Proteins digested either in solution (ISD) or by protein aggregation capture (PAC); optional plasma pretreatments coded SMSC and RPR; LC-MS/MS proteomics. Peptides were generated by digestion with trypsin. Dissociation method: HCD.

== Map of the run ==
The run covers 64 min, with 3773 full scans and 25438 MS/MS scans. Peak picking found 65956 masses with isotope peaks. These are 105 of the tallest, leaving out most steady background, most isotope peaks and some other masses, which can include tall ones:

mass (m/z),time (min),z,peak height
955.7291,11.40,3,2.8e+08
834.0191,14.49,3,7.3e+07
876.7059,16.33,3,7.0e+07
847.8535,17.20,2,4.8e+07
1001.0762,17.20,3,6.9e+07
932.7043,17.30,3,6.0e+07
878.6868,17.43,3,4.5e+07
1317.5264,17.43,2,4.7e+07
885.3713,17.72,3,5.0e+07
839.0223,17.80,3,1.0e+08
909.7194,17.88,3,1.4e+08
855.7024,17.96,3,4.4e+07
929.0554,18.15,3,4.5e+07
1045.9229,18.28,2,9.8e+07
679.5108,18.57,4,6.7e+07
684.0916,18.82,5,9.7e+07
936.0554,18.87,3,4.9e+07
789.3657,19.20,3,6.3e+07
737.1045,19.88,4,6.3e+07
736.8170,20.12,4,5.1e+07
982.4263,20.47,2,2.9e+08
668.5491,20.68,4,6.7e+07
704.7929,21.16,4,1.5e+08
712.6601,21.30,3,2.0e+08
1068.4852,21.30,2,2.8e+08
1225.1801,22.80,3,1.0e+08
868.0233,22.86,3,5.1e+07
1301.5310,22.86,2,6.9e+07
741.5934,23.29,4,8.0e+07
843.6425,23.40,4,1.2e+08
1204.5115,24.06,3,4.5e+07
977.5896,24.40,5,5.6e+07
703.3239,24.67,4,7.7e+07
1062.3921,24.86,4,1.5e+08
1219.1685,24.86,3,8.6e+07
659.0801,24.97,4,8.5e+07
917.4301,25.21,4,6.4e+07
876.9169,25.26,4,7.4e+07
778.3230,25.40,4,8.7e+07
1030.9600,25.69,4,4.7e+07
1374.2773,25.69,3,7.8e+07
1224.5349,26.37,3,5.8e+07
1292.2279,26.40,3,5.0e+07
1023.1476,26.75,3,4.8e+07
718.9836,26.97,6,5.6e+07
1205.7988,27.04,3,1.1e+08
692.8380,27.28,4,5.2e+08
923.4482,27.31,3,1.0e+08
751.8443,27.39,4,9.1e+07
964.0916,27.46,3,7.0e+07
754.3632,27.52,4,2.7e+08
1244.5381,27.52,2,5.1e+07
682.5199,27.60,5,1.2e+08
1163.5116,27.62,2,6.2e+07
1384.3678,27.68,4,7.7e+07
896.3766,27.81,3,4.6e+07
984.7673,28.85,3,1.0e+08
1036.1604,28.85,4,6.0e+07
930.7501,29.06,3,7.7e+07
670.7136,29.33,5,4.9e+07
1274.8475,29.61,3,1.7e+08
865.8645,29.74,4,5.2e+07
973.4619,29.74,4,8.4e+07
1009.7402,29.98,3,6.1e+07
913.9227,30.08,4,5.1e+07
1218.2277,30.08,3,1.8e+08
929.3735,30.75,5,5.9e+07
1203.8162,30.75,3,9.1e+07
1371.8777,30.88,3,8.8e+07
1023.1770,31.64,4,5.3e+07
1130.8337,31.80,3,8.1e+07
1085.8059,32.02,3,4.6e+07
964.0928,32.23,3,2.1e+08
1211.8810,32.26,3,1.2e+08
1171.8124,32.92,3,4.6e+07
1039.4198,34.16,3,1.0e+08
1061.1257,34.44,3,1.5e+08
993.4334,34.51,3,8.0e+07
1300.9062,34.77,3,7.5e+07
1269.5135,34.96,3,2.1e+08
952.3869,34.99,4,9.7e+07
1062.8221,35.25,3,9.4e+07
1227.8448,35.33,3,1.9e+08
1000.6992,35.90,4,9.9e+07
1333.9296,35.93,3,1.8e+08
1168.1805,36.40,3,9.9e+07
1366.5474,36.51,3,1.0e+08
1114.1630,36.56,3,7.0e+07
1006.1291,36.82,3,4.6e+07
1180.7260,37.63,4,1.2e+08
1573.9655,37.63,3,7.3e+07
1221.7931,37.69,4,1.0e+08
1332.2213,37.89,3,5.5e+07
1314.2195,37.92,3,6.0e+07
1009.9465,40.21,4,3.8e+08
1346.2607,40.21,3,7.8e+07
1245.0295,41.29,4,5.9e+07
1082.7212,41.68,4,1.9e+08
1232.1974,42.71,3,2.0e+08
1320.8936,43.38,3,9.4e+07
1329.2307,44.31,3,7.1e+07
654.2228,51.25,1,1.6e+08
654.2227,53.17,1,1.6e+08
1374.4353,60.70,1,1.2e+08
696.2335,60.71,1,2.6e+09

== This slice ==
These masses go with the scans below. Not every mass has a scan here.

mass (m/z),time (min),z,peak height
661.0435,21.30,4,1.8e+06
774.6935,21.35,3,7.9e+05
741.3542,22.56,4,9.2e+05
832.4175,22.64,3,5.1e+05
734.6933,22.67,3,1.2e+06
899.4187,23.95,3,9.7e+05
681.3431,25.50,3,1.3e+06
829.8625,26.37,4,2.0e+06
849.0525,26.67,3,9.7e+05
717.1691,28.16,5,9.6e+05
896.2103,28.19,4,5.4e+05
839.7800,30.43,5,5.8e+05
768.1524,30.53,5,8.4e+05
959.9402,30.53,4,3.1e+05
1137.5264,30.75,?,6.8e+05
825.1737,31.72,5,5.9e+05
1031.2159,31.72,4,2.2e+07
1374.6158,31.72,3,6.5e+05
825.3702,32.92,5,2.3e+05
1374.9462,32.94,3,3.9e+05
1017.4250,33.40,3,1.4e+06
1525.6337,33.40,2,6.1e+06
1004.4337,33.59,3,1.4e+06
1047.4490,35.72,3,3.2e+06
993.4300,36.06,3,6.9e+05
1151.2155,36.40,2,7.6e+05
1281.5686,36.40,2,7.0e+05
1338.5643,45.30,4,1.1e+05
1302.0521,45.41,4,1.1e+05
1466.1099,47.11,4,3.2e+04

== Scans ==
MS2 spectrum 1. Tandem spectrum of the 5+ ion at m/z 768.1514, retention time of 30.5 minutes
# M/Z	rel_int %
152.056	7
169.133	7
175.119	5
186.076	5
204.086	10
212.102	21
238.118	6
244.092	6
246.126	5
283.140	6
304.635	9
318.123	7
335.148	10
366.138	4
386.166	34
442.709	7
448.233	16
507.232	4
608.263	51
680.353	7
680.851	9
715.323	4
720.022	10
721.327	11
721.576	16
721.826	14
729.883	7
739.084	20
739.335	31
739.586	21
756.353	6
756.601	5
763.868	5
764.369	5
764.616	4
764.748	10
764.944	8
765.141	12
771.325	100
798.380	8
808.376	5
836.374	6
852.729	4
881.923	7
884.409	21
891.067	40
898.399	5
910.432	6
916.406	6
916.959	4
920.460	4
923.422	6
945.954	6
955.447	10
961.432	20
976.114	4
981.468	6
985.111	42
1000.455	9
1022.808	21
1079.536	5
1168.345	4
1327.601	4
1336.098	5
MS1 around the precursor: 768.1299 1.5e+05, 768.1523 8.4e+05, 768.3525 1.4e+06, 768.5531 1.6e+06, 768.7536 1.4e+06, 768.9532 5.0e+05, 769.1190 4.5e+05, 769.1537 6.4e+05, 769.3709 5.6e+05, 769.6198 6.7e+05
Top hit: AAQDIKDEEPGDLGRPKPEC(cam)EGYDPNALYC(cam)IC(cam)R
Confidence: fairly confident, 90%
Peak assignments: 771.325 = y5 | 608.263 = y4 | 985.111 = b27+++ | 891.067 = b24+++ | 386.166 = b4 | 1022.808 = b28+++ | 212.102 = internal PN | 884.409 = y6 | 961.432 = b26+++ | 448.233 = y3 | 765.141 = parent-NH3^5 2nd isotope | 335.148 = y2 | 955.447 = y7 | 764.748 = parent-NH3^5 | 1000.455 = b9 | 304.635 = y4++ | 764.944 = parent-NH3^5 isotope | 798.380 = b15++ | 442.709 = y6++ | 318.123 = y2-NH3 | 244.092 = internal QD | 923.422 = b25+++ | 283.140 = internal PNA | 175.119 = y1 | 1336.098 = b24++ | 852.729 = b23+++

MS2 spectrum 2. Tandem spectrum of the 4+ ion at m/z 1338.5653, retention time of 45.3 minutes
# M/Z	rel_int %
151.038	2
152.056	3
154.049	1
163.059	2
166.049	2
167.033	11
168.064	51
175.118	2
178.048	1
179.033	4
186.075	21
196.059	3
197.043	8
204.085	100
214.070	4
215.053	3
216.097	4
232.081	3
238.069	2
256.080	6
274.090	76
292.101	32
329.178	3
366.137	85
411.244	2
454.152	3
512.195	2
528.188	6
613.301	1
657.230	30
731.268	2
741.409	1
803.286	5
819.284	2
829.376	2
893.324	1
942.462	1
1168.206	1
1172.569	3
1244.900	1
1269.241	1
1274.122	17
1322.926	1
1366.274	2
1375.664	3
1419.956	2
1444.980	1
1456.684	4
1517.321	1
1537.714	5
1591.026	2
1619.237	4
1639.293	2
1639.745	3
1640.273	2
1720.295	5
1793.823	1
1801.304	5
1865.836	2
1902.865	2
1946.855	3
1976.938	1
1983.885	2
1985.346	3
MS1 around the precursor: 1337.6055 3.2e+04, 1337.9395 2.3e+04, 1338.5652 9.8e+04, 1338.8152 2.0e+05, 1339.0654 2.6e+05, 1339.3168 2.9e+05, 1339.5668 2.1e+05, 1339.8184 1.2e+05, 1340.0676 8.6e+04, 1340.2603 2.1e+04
Top hit: SQILEGLGFN(HexNAc5Hex6Fuc1NeuAc3)LTELSESDVHR
Confidence: fairly confident, 90%
Peak assignments: 204.085 = HexNAc | 366.137 = HexHexNAc | 274.090 = NeuAc-H2O | 168.064 = HexNAc-2H2O | 292.101 = NeuAc | 657.230 = HexHexNAcNeuAc | 186.075 = HexNAc-H2O | 1274.122 = Y1++ | 528.188 = Hex2HexNAc | 1537.714 = Y4++ | 1456.684 = Y3++ | 216.097 = b2 | 1375.664 = Y2++ | 329.178 = b3 | 829.376 = y7 | 411.244 = y3 | 512.195 = HexHexNAcFuc | 175.118 = y1 | 942.462 = y8 | 613.301 = y5 | 741.409 = b7

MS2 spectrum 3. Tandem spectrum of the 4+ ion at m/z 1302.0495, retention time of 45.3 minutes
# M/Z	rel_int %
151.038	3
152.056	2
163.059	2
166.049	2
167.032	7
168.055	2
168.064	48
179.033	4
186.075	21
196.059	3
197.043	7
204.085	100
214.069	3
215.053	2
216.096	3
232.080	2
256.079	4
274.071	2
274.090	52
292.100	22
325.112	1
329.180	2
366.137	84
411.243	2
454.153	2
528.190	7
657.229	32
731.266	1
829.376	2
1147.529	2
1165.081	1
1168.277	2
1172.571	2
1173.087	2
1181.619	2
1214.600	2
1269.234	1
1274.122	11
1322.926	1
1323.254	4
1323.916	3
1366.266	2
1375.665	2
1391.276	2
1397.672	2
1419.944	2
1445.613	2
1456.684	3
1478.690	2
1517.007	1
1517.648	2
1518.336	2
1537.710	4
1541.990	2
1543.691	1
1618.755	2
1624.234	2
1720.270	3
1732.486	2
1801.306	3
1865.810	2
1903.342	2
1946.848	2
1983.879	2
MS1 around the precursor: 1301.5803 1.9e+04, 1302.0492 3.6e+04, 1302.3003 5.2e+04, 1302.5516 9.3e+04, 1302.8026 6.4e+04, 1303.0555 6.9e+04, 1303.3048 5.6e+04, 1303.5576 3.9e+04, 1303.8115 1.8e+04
Top hit: SQILEGLGFN(HexNAc5Hex6NeuAc3)LTELSESDVHR
Confidence: fairly confident, 90%
Peak assignments: 204.085 = HexNAc | 366.137 = HexHexNAc | 274.090 = NeuAc-H2O | 168.064 = HexNAc-2H2O | 657.229 = HexHexNAcNeuAc | 292.100 = NeuAc | 186.075 = HexNAc-H2O | 1274.122 = Y1++ | 528.190 = Hex2HexNAc | 1537.710 = Y4++ | 216.096 = b2 | 1456.684 = Y3++ | 1375.665 = Y2++ | 329.180 = b3 | 1618.755 = Y5++ | 411.243 = y3 | 829.376 = y7

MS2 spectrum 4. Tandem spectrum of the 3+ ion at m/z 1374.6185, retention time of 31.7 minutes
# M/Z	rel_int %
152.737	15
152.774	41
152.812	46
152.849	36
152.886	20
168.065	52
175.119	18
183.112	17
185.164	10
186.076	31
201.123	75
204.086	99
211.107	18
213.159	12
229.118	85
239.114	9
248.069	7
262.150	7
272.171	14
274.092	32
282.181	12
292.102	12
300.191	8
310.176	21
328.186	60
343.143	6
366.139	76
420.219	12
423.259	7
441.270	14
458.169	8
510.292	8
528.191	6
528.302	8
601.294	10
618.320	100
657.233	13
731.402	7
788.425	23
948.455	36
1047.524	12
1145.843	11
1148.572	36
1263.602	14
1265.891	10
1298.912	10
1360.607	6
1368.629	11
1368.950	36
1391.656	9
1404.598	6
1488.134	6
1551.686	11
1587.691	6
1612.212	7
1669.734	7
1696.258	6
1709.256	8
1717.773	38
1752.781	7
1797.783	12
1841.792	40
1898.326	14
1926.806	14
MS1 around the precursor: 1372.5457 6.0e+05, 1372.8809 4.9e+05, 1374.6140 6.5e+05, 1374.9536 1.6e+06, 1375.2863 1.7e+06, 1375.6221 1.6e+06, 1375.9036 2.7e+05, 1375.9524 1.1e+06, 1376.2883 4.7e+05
Top hit: EVVLSC(cam)PNGGSLTHTYTHIESC(cam)QC(cam)QDTVC(cam)GLPTGTSR
Confidence: confident, 99%
Peak assignments: 618.320 = y6 | 229.118 = b2 | 201.123 = a2 | 328.186 = b3 | 1717.773 = y31++ | 948.455 = y9 | 1148.572 = y11 | 1368.950 = parent-NH3+++ | 788.425 = y8 | 310.176 = b3-H2O | 175.119 = y1 | 211.107 = b2-H2O | 1263.602 = y12 | 441.270 = b4 | 1926.806 = y17 | 1797.783 = y32++ | 420.219 = y4 | 1047.524 = y10 | 213.159 = internal VL | 1551.686 = y14 | 185.164 = internal VL-CO | 601.294 = y6-NH3 | 239.114 = internal TH | 1391.656 = y13 | 510.292 = b5-H2O | 1709.256 = y31-NH3++ | 300.191 = a3 | 528.302 = b5 | 731.402 = y7 | 262.150 = y2 | 248.069 = internal SC(cam) | 1612.212 = y29++ | 423.259 = b4-H2O | 1587.691 = b28++ | 1404.598 = y24++

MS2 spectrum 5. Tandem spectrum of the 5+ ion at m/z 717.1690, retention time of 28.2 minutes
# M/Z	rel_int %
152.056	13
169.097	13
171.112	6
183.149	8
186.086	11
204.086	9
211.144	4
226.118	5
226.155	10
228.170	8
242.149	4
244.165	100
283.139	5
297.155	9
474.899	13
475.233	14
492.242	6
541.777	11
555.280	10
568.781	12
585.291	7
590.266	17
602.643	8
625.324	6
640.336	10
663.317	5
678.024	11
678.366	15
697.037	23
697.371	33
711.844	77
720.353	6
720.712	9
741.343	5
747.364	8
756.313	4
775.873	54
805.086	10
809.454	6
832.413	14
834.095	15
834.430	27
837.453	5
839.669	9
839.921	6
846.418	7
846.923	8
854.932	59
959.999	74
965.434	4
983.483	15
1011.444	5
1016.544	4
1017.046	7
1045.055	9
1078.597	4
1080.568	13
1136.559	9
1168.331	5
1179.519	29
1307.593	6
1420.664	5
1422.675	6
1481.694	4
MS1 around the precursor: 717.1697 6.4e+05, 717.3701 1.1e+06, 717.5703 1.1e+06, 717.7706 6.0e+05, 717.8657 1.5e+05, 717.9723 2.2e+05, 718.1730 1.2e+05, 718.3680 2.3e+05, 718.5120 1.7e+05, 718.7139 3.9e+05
Top hit: KVPAQESQDVSGSRPAAPLIGAPANSEDTHLVDPK
Confidence: fairly confident, 90%
Peak assignments: 244.165 = y2 | 711.844 = y13++ | 959.999 = b19++ | 854.932 = b17++ | 775.873 = y15++ | 697.371 = b21+++ isotope | 834.430 = y25+++ isotope | 697.037 = b21+++ | 834.095 = y25+++ | 983.483 = b9 | 832.413 = y16++ | 475.233 = y13+++ isotope | 1080.568 = b22++ | 474.899 = y13+++ | 169.097 = internal PA | 186.086 = internal AN | 541.777 = b10++ | 678.024 = b20+++ | 226.155 = y2-H2O | 555.280 = y16+++ | 640.336 = b19+++ | 805.086 = y24+++ | 720.712 = b22+++ | 297.155 = internal PAQ | 1045.055 = b21++ | 747.364 = y14++ | 846.923 = b17-NH3++ isotope | 602.643 = b18+++ | 228.170 = b2 | 585.291 = b11++ | 1017.046 = b20++ isotope | 846.418 = b17-NH3++ | 171.112 = internal IG | 492.242 = b9++ | 809.454 = y7 | 625.324 = y18+++ | 1422.675 = y13 | 283.139 = internal PAN | 663.317 = y12++ | 226.118 = internal GAP | 1016.544 = b20++ | 211.144 = b2-NH3 | 242.149 = internal IGA

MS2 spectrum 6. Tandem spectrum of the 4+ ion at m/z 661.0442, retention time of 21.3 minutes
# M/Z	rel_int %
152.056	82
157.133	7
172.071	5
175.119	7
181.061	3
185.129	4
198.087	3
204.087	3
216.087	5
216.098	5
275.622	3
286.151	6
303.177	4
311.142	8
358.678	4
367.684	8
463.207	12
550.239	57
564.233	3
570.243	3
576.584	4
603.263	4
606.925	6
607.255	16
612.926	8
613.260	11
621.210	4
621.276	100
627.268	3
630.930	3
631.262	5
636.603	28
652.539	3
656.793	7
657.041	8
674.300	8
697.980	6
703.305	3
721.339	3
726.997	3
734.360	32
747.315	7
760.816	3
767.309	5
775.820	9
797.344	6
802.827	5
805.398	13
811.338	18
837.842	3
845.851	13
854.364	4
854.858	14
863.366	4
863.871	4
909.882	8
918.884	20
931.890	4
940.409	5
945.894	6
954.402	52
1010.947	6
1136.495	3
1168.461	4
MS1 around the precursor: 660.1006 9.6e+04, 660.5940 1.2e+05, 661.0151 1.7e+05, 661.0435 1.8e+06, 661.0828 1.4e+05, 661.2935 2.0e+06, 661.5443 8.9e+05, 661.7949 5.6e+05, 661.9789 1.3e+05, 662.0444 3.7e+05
Top hit: GNNGQIHYDHQNDGASQALASC(cam)QR
Confidence: confident, 99%
Peak assignments: 621.276 = y5 | 550.239 = y4 | 954.402 = b18++ | 734.360 = y6 | 636.603 = b18+++ | 918.884 = b17++ | 811.338 = b15++ | 854.858 = b16++ | 805.398 = y7 | 845.851 = b16-H2O++ | 463.207 = y3 | 613.260 = b17+++ isotope | 775.820 = b14++ | 657.041 = parent-NH3++++ isotope | 674.300 = b19+++ | 367.684 = y6++ | 311.142 = y5++ | 612.926 = b17+++ | 909.882 = b17-H2O++ | 157.133 = internal AL-CO | 175.119 = y1 | 656.793 = parent-NH3++++ | 747.315 = b13++ | 286.151 = y2-NH3 | 697.980 = b20+++ | 1010.947 = b19++ | 945.894 = b18-NH3++ | 216.098 = internal SQ | 802.827 = b15-NH3++ | 172.071 = b2 | 767.309 = b14-NH3++ | 185.129 = internal AL | 603.263 = y5-H2O | 303.177 = y2 | 358.678 = y6-H2O++ | 275.622 = y4++ | 1136.495 = b10 | 570.243 = b16+++ | 721.339 = b7 | 198.087 = internal SQ-H2O | 726.997 = b21+++

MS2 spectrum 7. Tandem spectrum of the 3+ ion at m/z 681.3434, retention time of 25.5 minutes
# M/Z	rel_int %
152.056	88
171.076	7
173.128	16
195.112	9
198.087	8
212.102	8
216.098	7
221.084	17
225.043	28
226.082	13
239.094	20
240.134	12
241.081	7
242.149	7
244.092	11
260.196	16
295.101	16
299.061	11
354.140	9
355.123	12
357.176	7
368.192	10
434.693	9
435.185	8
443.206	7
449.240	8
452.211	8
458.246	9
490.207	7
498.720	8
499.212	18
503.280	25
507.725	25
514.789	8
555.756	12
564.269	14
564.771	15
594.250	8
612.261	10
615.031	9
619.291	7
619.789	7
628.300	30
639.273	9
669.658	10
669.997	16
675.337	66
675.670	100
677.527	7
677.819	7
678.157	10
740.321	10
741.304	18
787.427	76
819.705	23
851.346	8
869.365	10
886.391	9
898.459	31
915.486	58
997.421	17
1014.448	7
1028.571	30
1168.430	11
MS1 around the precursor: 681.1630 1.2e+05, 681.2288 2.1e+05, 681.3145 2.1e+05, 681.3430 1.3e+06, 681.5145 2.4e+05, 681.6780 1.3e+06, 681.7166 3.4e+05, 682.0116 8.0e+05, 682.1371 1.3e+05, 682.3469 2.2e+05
Top hit: QNEKEEQQLQGNINELK
Confidence: fairly confident, 90%
Peak assignments: 675.670 = parent-NH3+++ | 787.427 = y7 | 675.337 = parent-H2O+++ | 915.486 = y8 | 898.459 = y8-NH3 | 1028.571 = y9 | 628.300 = b10++ | 503.280 = y4 | 507.725 = b8++ | 499.212 = b8-NH3++ | 741.304 = b6-NH3 | 997.421 = b8-NH3 | 260.196 = y2 | 564.771 = b9++ isotope | 564.269 = b9++ | 226.082 = b2-NH3 | 355.123 = b3-NH3 | 555.756 = b9-NH3++ | 244.092 = internal NE | 740.321 = b6-H2O | 869.365 = b7-NH3 | 612.261 = b5-NH3 | 886.391 = b7 | 434.693 = b7-H2O++ | 458.246 = y8++ | 354.140 = b3-H2O | 435.185 = b7-NH3++ | 449.240 = y8-H2O++ | 498.720 = b8-H2O++ | 514.789 = y9++ | 242.149 = internal QL | 1014.448 = b8 | 357.176 = internal INE | 216.098 = internal NE-CO | 619.789 = b10-NH3++ | 619.291 = b10-H2O++

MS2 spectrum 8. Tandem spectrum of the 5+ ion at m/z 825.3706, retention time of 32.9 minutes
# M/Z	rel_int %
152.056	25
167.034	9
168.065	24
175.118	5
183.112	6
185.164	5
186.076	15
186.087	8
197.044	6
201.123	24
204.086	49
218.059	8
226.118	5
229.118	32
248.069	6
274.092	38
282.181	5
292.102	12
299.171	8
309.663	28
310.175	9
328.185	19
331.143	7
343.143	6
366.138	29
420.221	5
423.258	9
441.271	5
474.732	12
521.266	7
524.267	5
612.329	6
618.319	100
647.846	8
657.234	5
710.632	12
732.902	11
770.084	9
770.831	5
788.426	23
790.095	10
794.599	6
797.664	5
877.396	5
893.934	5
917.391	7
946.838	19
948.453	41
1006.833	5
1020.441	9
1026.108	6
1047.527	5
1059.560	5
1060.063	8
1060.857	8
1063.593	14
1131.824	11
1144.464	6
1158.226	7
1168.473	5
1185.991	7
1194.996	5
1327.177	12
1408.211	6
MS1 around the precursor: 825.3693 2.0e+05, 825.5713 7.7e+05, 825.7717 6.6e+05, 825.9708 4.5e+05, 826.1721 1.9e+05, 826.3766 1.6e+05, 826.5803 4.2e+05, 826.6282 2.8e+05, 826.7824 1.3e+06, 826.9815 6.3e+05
Relative to scan 4, the neutral mass is about 0.98 Da heavier. Shared peaks include that scan's b3, b4, y1, y4, y6, y8, y9 and y10.
Top hit: EVVLSC(cam)PN(deam)GGSLTHTYTHIESC(cam)QC(cam)QDTVC(cam)GLPTGTSR
Confidence: leaning, 65%
Peak assignments: 618.319 = y6 | 948.453 = y9 | 229.118 = b2 | 309.663 = y6++ | 201.123 = a2 | 788.426 = y8 | 328.185 = b3 | 474.732 = y9++ | 310.175 = b3-H2O | 423.258 = b4-H2O | 218.059 = internal C(cam)G | 331.143 = internal C(cam)GL | 521.266 = y5 | 248.069 = internal SC(cam) | 1026.108 = b27+++ | 420.221 = y4 | 524.267 = y10++ | 175.118 = y1 | 441.271 = b4 | 1047.527 = y10

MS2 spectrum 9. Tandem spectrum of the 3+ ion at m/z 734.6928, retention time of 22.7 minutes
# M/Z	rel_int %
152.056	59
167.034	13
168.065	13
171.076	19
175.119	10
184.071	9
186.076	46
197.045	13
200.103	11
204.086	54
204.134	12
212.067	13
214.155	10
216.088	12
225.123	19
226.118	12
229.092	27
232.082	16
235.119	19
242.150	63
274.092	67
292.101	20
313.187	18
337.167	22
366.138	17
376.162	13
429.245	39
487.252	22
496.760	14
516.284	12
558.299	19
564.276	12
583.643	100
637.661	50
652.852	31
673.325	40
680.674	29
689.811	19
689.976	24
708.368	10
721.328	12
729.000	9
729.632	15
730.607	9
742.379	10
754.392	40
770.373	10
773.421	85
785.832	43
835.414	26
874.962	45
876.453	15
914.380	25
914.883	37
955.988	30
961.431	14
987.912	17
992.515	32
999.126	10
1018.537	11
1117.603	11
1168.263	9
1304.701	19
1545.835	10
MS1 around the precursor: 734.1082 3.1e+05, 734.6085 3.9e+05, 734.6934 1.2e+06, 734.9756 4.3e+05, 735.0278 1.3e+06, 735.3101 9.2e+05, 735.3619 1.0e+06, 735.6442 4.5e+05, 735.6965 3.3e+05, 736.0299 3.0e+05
Top hit: LQAAGLPHT(O-HexNAc1Hex1NeuAc1)EVPQGK
Confidence: fairly confident, 90%
Peak assignments: 583.643 = Y1+++ | 773.421 = Y0++ | 274.092 = NeuAc-H2O | 242.150 = b2 | 204.086 = HexNAc | 186.076 = HexNAc-H2O | 874.962 = Y1++ | 429.245 = y4 | 992.515 = y9 | 652.852 = y13++ | 292.101 = NeuAc | 225.123 = b2-NH3 | 1304.701 = y13 | 235.119 = internal PH | 313.187 = b3 | 366.138 = HexHexNAc | 496.760 = y9++ | 168.065 = HexNAc-2H2O | 226.118 = internal PQ | 564.276 = internal PHTEV | 204.134 = y2 | 1018.537 = b10 | 200.103 = internal QA | 1117.603 = b11 | 1545.835 = Y0 | 708.368 = y14-NH3++ | 214.155 = a2

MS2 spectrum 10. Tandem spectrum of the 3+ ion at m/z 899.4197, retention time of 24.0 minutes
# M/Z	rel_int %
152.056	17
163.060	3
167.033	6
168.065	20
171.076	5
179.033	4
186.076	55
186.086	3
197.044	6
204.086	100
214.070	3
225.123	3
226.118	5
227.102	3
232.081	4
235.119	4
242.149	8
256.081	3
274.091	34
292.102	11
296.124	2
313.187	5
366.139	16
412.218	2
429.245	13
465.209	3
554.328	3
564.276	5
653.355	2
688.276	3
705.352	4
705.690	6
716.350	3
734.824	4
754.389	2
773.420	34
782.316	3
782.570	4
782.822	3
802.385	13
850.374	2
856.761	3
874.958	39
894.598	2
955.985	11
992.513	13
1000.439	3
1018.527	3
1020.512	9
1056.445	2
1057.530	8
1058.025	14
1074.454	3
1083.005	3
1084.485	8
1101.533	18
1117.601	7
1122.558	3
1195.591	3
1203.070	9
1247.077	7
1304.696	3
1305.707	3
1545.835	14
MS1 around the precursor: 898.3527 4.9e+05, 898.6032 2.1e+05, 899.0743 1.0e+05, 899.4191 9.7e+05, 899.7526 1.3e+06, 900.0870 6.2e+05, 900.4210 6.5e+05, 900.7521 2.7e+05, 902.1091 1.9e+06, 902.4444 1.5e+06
Top hit: none found

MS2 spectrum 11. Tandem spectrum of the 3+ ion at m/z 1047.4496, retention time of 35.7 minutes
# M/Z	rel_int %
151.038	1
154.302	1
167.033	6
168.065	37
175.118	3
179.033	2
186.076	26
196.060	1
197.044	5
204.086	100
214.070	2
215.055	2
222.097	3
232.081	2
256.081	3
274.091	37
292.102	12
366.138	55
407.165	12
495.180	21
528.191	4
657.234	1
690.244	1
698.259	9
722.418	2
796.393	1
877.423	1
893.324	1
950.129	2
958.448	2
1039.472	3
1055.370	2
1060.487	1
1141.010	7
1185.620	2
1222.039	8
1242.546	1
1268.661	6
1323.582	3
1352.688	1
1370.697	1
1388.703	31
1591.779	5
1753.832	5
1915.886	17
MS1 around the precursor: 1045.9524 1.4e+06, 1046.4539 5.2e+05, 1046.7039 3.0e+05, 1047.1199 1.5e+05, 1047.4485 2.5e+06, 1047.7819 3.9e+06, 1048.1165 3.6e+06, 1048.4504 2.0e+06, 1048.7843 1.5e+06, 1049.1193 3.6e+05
Top hit: SYN(HexNAc5Hex4NeuAc1)VTSVLFR
Confidence: fairly confident, 90%
Peak assignments: 204.086 = HexNAc | 366.138 = HexHexNAc | 274.091 = NeuAc-H2O | 168.065 = HexNAc-2H2O | 1388.703 = Y1 | 186.076 = HexNAc-H2O | 1915.886 = Y4 | 292.102 = NeuAc | 1753.832 = Y3 | 1591.779 = Y2 | 528.191 = Hex2HexNAc | 1039.472 = Y5++ | 175.118 = y1 | 958.448 = Y4++ | 1185.620 = Y0 | 722.418 = y6 | 796.393 = Y2++ | 877.423 = Y3++ | 657.234 = HexHexNAcNeuAc

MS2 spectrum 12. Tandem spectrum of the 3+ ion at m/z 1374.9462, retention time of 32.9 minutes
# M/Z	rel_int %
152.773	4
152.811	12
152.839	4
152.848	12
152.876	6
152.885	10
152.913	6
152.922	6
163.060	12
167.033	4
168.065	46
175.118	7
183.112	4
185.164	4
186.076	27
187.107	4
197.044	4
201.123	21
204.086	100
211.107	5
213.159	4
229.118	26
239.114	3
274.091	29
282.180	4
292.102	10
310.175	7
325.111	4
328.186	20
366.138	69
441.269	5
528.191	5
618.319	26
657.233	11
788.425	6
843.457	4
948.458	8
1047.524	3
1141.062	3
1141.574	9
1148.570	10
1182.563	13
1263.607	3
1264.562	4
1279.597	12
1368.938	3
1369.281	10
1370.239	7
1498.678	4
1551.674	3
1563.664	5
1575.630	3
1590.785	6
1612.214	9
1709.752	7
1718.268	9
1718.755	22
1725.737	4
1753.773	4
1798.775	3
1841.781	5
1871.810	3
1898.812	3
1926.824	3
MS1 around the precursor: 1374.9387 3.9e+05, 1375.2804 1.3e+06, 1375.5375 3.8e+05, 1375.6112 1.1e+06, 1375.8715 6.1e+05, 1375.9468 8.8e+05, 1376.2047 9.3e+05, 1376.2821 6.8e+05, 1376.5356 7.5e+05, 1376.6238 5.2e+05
Relative to scan 4, this peptide measures about 0.98 Da heavier. Shared peaks include scan 4's y6, y8, y9, y10, y11, y12, y14 and y29++.
Top hit: EVVLSC(cam)PN(deam)GGSLTHTYTHIESC(cam)QC(cam)QDTVC(cam)GLPTGTSR
Confidence: fairly confident, 85%
Peak assignments: 229.118 = b2 | 618.319 = y6 | 201.123 = a2 | 328.186 = b3 | 1369.281 = parent-NH3+++ | 1148.570 = y11 | 1612.214 = y29++ | 948.458 = y9 | 1709.752 = y31-NH3++ | 175.118 = y1 | 310.175 = b3-H2O | 788.425 = y8 | 1841.781 = y33++ | 441.269 = b4 | 211.107 = b2-H2O | 1871.810 = b34-H2O++ | 1551.674 = y14 | 1263.607 = y12 | 1047.524 = y10 | 1368.938 = parent-H2O+++

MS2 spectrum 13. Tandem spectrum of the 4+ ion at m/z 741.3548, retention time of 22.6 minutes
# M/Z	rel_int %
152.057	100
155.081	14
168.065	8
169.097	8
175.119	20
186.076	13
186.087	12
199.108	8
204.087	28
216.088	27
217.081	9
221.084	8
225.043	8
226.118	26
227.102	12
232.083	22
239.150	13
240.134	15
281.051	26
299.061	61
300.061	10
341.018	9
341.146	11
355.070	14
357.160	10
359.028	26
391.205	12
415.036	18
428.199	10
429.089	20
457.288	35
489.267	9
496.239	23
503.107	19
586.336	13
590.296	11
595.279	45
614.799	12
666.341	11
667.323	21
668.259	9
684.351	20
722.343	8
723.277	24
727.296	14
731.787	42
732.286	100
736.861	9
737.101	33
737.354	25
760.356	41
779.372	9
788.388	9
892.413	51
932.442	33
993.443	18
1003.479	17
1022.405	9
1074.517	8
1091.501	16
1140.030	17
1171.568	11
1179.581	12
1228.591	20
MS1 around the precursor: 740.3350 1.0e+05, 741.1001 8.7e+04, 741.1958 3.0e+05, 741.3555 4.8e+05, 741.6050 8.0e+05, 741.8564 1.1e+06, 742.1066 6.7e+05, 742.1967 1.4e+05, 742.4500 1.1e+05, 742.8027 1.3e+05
Top hit: QKPQMAPPVSDPENSQGPAAGSSDEPGKR
Confidence: confident, 99%
Peak assignments: 892.413 = y18++ | 595.279 = y18+++ | 457.288 = y4 | 737.101 = parent-NH3++++ | 932.442 = y9 | 226.118 = internal PQ | 737.354 = parent-NH3++++ isotope | 496.239 = internal PPVSD | 667.323 = b6-NH3 | 1228.591 = y13 | 684.351 = b6 | 175.119 = y1 | 993.443 = y20++ | 1003.479 = y10 | 1140.030 = y23++ | 1091.501 = y22++ | 240.134 = b2-NH3 | 155.081 = internal GP | 586.336 = y5 | 239.150 = b2-H2O | 614.799 = y13++ | 391.205 = b7++ | 1179.581 = b11 | 186.087 = internal QG | 227.102 = internal PE | 1171.568 = y12 | 666.341 = b6-H2O | 590.296 = b11++ | 341.146 = internal PEN | 357.160 = internal PQM | 428.199 = internal PQMA | 489.267 = b9++ | 779.372 = y16++ | 788.388 = y7 | 169.097 = b3-NH3++ | 1074.517 = y11 | 722.343 = y15++ | 199.108 = internal PE-CO

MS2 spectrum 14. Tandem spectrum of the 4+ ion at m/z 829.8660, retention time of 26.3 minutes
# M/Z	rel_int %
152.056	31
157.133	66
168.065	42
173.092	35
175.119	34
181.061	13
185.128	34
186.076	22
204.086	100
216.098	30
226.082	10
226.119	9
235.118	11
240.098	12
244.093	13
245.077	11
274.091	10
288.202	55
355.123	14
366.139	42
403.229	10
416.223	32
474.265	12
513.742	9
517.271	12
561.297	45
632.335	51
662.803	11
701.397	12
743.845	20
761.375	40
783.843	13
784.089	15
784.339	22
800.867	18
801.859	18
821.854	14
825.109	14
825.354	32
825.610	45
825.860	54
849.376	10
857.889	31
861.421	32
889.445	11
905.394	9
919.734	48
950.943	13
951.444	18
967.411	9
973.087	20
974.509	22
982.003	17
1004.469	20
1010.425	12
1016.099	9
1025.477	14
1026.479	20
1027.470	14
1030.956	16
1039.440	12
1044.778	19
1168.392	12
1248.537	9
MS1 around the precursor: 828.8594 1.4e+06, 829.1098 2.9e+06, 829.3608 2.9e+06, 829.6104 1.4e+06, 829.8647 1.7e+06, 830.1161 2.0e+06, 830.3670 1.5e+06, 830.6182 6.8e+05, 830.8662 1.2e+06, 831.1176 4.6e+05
Top hit: ALSQC(cam)PQGHNYC(cam)SVNNGGC(cam)THLC(cam)LATPGSR
Confidence: fairly confident, 90%
Peak assignments: 157.133 = a2 | 825.860 = parent-NH3++++ isotope | 919.734 = y25+++ | 825.610 = parent-NH3++++ | 175.119 = y1 | 185.128 = b2 | 416.223 = y4 | 825.354 = parent-H2O++++ | 861.421 = y8 | 857.889 = y16++ | 974.509 = y9 | 973.087 = y26+++ | 743.845 = y14++ | 1044.778 = y28+++ | 800.867 = y15++ | 951.444 = y18++ isotope | 1030.956 = y19++ | 950.943 = y18++ | 517.271 = y5 | 701.397 = y7 | 849.376 = y16-NH3++

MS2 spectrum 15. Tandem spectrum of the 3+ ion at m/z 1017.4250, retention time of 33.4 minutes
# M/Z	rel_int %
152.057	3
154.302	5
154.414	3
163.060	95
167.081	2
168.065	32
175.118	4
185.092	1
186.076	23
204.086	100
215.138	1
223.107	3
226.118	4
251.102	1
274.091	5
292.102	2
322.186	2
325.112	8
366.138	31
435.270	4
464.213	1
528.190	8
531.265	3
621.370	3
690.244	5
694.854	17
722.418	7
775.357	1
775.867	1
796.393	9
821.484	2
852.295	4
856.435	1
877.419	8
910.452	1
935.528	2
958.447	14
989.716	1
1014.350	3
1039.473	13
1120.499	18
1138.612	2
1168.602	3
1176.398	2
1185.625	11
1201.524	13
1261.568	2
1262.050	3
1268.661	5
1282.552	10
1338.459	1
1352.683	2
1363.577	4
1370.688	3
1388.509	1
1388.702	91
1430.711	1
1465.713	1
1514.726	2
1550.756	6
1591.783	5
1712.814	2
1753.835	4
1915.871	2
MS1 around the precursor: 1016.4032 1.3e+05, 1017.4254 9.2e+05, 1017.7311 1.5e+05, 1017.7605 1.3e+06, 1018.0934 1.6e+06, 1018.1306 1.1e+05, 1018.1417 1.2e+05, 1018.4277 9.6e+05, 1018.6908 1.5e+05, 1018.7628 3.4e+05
Top hit: SYNVTSVLFR with an N-glycan of about 1865 Da, composition not settled
Confidence: fairly confident, 90%
Peak assignments: 204.086 = HexNAc | 1388.702 = Y1 | 168.065 = HexNAc-2H2O | 366.138 = HexHexNAc | 186.076 = HexNAc-H2O | 694.854 = Y1++ | 958.447 = Y4++ | 1039.473 = Y5++ | 1185.625 = Y0 | 796.393 = Y2++ | 528.190 = Hex2HexNAc | 877.419 = Y3++ | 722.418 = y6 | 1591.783 = Y2 | 175.118 = y1 | 1753.835 = Y3 | 435.270 = y3 | 223.107 = a2 | 621.370 = y5 | 531.265 = Y2+++ | 821.484 = y7 | 322.186 = y2 | 1915.871 = Y4 | 935.528 = y8 | 464.213 = b4 | 251.102 = b2

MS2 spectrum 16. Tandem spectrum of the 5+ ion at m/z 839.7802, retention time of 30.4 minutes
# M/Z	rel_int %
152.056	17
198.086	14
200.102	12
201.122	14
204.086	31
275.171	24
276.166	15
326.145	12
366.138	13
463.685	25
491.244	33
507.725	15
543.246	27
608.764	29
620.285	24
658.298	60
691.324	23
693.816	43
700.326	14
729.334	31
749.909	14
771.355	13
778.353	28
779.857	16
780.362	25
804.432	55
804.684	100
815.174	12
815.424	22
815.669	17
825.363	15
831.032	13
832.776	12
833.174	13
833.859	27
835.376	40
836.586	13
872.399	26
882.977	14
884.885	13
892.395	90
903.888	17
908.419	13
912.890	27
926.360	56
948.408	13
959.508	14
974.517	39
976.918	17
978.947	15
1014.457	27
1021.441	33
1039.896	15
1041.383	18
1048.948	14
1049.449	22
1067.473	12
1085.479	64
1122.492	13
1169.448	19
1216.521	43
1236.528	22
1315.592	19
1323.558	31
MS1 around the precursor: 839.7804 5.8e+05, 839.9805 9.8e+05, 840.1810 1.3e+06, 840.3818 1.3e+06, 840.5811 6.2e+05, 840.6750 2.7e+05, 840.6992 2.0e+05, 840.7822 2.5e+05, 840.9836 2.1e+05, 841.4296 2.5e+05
Top hit: KFPSGTFEQVSQ(deam)LVKEVVSLTEAC(cam)C(cam)AEGADPDC(cam)YDTR
Confidence: doubtful, 15%
Other possibilities: KFPSGTFEQ(deam)VSQLVKEVVSLTEAC(cam)C(cam)AEGADPDC(cam)YDTR [doubtful, 15%]; KFPSGTFEQVSQLVKEVVSLTEAC(cam)C(cam)AEGADPDC(cam)YDTR selected as M+1 [doubtful, 10%]
Deamidation and a 13C precursor both add about 1 Da.
Peak assignments for the leading candidate: 926.360 = y7 | 1323.558 = y23++ | 463.685 = y7++ | 1169.448 = y10 | 1041.383 = y8 | 276.166 = b2

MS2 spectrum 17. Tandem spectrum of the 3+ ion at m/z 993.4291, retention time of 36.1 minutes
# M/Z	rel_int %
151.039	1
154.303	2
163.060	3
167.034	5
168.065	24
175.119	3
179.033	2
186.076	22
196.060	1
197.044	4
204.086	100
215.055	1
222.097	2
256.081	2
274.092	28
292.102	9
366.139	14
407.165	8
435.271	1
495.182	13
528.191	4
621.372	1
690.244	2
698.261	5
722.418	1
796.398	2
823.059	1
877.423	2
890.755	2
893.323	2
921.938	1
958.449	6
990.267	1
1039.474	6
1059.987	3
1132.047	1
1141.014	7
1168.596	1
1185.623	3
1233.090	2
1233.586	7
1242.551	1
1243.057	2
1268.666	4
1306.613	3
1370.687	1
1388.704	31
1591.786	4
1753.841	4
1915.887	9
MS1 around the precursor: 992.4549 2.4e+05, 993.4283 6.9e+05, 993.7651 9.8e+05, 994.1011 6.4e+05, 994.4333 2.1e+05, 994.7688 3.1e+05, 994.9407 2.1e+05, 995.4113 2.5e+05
Top hit: SYN(HexNAc5Hex3NeuAc1)VTSVLFR
Confidence: fairly confident, 90%
Peak assignments: 204.086 = HexNAc | 1388.704 = Y1 | 274.092 = NeuAc-H2O | 168.065 = HexNAc-2H2O | 186.076 = HexNAc-H2O | 366.139 = HexHexNAc | 292.102 = NeuAc | 1915.887 = Y4 | 1039.474 = Y5++ | 958.449 = Y4++ | 1591.786 = Y2 | 528.191 = Hex2HexNAc | 1753.841 = Y3 | 175.119 = y1 | 1185.623 = Y0 | 877.423 = Y3++ | 796.398 = Y2++ | 722.418 = y6 | 435.271 = y3 | 621.372 = y5

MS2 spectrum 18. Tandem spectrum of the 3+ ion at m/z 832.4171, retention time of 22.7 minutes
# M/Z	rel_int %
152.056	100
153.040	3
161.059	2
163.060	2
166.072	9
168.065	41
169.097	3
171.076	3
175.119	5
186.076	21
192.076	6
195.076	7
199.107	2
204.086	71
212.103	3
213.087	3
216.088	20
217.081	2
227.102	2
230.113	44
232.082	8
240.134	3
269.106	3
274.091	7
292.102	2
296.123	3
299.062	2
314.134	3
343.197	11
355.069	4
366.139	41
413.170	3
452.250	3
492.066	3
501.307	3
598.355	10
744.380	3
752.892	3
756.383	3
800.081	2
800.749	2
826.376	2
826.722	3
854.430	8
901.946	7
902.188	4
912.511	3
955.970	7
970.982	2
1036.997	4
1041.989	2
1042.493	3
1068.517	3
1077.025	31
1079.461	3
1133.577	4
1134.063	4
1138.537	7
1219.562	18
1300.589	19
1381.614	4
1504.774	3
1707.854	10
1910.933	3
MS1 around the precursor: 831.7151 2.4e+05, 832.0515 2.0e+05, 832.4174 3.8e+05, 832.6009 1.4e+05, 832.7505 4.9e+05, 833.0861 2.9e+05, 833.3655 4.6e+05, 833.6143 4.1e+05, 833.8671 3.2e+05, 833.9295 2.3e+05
Top hit: TQIPDTVNGGNSGNLDGEKPPEKK
Confidence: fairly confident, 90%
Peak assignments: 230.113 = b2 | 1077.025 = y21++ | 343.197 = b3 | 598.355 = y5 | 1133.577 = y22++ | 213.087 = b2-NH3 | 212.103 = b2-H2O | 1068.517 = y21-NH3++ | 912.511 = y8 | 501.307 = y4 | 970.982 = y19++

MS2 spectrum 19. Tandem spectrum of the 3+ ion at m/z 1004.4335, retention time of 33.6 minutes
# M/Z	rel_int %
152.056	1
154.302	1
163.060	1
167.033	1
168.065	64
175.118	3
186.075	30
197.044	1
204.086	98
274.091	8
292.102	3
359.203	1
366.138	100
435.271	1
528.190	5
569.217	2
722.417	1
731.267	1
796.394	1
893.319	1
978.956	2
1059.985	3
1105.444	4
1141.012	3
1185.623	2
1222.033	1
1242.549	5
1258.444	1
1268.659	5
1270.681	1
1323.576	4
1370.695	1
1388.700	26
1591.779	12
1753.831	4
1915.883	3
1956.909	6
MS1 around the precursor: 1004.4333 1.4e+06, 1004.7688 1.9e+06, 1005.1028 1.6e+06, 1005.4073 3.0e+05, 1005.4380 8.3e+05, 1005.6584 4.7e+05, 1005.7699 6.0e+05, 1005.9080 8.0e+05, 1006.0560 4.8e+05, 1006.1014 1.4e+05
Top hit: SYNVTSVLFR plus an N-glycan near 1826 Da; its composition is open
Confidence: fairly confident, 90%
Peak assignments: 366.138 = HexHexNAc | 204.086 = HexNAc | 168.065 = HexNAc-2H2O | 186.075 = HexNAc-H2O | 1388.700 = Y1 | 1591.779 = Y2 | 528.190 = Hex2HexNAc | 1753.831 = Y3 | 1915.883 = Y4 | 175.118 = y1 | 1185.623 = Y0 | 796.394 = Y2++ | 722.417 = y6 | 435.271 = y3

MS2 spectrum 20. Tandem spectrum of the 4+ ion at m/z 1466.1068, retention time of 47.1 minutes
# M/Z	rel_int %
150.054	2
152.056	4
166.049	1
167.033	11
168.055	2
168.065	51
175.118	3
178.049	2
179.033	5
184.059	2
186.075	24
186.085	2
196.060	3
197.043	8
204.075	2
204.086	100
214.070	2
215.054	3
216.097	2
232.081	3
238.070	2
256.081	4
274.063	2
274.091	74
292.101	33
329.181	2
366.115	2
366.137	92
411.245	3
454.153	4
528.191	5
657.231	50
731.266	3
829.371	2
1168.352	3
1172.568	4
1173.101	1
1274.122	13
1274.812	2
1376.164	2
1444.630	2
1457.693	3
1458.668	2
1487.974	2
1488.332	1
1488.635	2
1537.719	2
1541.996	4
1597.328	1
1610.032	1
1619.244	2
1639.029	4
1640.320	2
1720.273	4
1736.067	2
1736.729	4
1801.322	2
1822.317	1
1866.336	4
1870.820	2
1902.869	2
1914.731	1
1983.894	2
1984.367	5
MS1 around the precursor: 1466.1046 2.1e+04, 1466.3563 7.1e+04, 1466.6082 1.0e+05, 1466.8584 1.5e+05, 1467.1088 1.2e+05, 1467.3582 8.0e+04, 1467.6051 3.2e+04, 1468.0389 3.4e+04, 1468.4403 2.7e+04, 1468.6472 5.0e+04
Top hit: SQILEGLGFN(HexNAc6Hex7NeuAc4)LTELSESDVHR
Confidence: fairly confident, 90%
Peak assignments: 204.086 = HexNAc | 366.137 = HexHexNAc | 274.091 = NeuAc-H2O | 168.065 = HexNAc-2H2O | 657.231 = HexHexNAcNeuAc | 292.101 = NeuAc | 186.075 = HexNAc-H2O | 1274.122 = Y1++ | 528.191 = Hex2HexNAc | 411.245 = y3 | 175.118 = y1 | 1537.719 = Y4++ | 216.097 = b2 | 329.181 = b3 | 829.371 = y7

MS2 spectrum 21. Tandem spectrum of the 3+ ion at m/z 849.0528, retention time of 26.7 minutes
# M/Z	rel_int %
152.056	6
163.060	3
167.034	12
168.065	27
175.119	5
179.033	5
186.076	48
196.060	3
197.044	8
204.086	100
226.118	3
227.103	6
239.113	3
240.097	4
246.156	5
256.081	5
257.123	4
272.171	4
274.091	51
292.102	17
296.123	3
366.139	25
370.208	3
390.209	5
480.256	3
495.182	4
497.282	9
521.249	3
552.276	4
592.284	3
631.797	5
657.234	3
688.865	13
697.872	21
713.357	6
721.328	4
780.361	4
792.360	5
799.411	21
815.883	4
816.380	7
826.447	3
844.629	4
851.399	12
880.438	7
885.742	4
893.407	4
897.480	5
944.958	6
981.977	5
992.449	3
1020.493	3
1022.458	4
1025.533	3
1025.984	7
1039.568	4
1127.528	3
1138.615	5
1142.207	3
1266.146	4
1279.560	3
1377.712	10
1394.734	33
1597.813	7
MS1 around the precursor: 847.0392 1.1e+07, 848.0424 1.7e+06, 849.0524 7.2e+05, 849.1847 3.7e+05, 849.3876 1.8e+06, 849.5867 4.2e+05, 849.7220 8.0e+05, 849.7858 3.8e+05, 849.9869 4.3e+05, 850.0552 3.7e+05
Top hit: QQLQALS(O-HexNAc2Hex1NeuAc2)EPQPR
Confidence: fairly confident, 90%
Peak assignments: 204.086 = HexNAc | 274.091 = NeuAc-H2O | 186.076 = HexNAc-H2O | 1394.734 = Y0 | 168.065 = HexNAc-2H2O | 366.139 = HexHexNAc | 697.872 = Y0++ | 799.411 = Y1++ | 292.102 = NeuAc | 497.282 = y4 | 1597.813 = Y1 | 713.357 = y6 | 227.103 = internal EP | 175.119 = y1 | 1138.615 = y10 | 897.480 = y8 | 240.097 = b2-NH3 | 272.171 = y2 | 257.123 = b2 | 552.276 = b5-NH3 | 226.118 = internal PQ | 239.113 = b2-H2O | 826.447 = y7 | 657.234 = HexHexNAcNeuAc | 1025.533 = y9 | 370.208 = b3 | 480.256 = b4-H2O

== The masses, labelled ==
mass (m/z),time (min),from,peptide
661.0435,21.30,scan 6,GNNGQIHYDHQNDGASQALASC(cam)QR
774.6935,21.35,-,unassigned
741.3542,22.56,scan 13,QKPQMAPPVSDPENSQGPAAGSSDEPGKR
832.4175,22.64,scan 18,TQIPDTVNGGNSGNLDGEKPPEKK
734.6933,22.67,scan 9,LQAAGLPHT(O-HexNAc1Hex1NeuAc1)EVPQGK
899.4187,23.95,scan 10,unassigned
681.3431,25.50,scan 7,QNEKEEQQLQGNINELK
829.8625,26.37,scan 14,ALSQC(cam)PQGHNYC(cam)SVNNGGC(cam)THLC(cam)LATPGSR
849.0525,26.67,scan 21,QQLQALS(O-HexNAc2Hex1NeuAc2)EPQPR
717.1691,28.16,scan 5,KVPAQESQDVSGSRPAAPLIGAPANSEDTHLVDPK
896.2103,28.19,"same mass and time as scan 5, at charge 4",KVPAQESQDVSGSRPAAPLIGAPANSEDTHLVDPK
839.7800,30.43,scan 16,KFPSGTFEQVSQ(deam)LVKEVVSLTEAC(cam)C(cam)AEGADPDC(cam)YDTR (only a guess)
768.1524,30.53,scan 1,AAQDIKDEEPGDLGRPKPEC(cam)EGYDPNALYC(cam)IC(cam)R
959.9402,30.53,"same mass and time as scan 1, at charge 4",AAQDIKDEEPGDLGRPKPEC(cam)EGYDPNALYC(cam)IC(cam)R
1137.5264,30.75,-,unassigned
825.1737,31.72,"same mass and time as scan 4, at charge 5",EVVLSC(cam)PNGGSLTHTYTHIESC(cam)QC(cam)QDTVC(cam)GLPTGTSR
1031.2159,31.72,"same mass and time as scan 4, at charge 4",EVVLSC(cam)PNGGSLTHTYTHIESC(cam)QC(cam)QDTVC(cam)GLPTGTSR
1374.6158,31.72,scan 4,EVVLSC(cam)PNGGSLTHTYTHIESC(cam)QC(cam)QDTVC(cam)GLPTGTSR
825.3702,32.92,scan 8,EVVLSC(cam)PN(deam)GGSLTHTYTHIESC(cam)QC(cam)QDTVC(cam)GLPTGTSR (uncertain)
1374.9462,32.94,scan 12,EVVLSC(cam)PN(deam)GGSLTHTYTHIESC(cam)QC(cam)QDTVC(cam)GLPTGTSR
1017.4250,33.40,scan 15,"SYNVTSVLFR with an N-glycan of about 1865 Da, composition not settled"
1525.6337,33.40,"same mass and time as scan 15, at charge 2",SYNVTSVLFR carrying about 1865 Da of N-glycan of unsettled composition
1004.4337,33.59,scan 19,SYNVTSVLFR plus an N-glycan near 1826 Da; its composition is open
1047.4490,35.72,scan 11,SYN(HexNAc5Hex4NeuAc1)VTSVLFR
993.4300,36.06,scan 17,SYN(HexNAc5Hex3NeuAc1)VTSVLFR
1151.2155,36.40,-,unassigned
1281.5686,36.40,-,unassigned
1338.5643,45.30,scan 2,SQILEGLGFN(HexNAc5Hex6Fuc1NeuAc3)LTELSESDVHR
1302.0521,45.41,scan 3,SQILEGLGFN(HexNAc5Hex6NeuAc3)LTELSESDVHR
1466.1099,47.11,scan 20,SQILEGLGFN(HexNAc6Hex7NeuAc4)LTELSESDVHR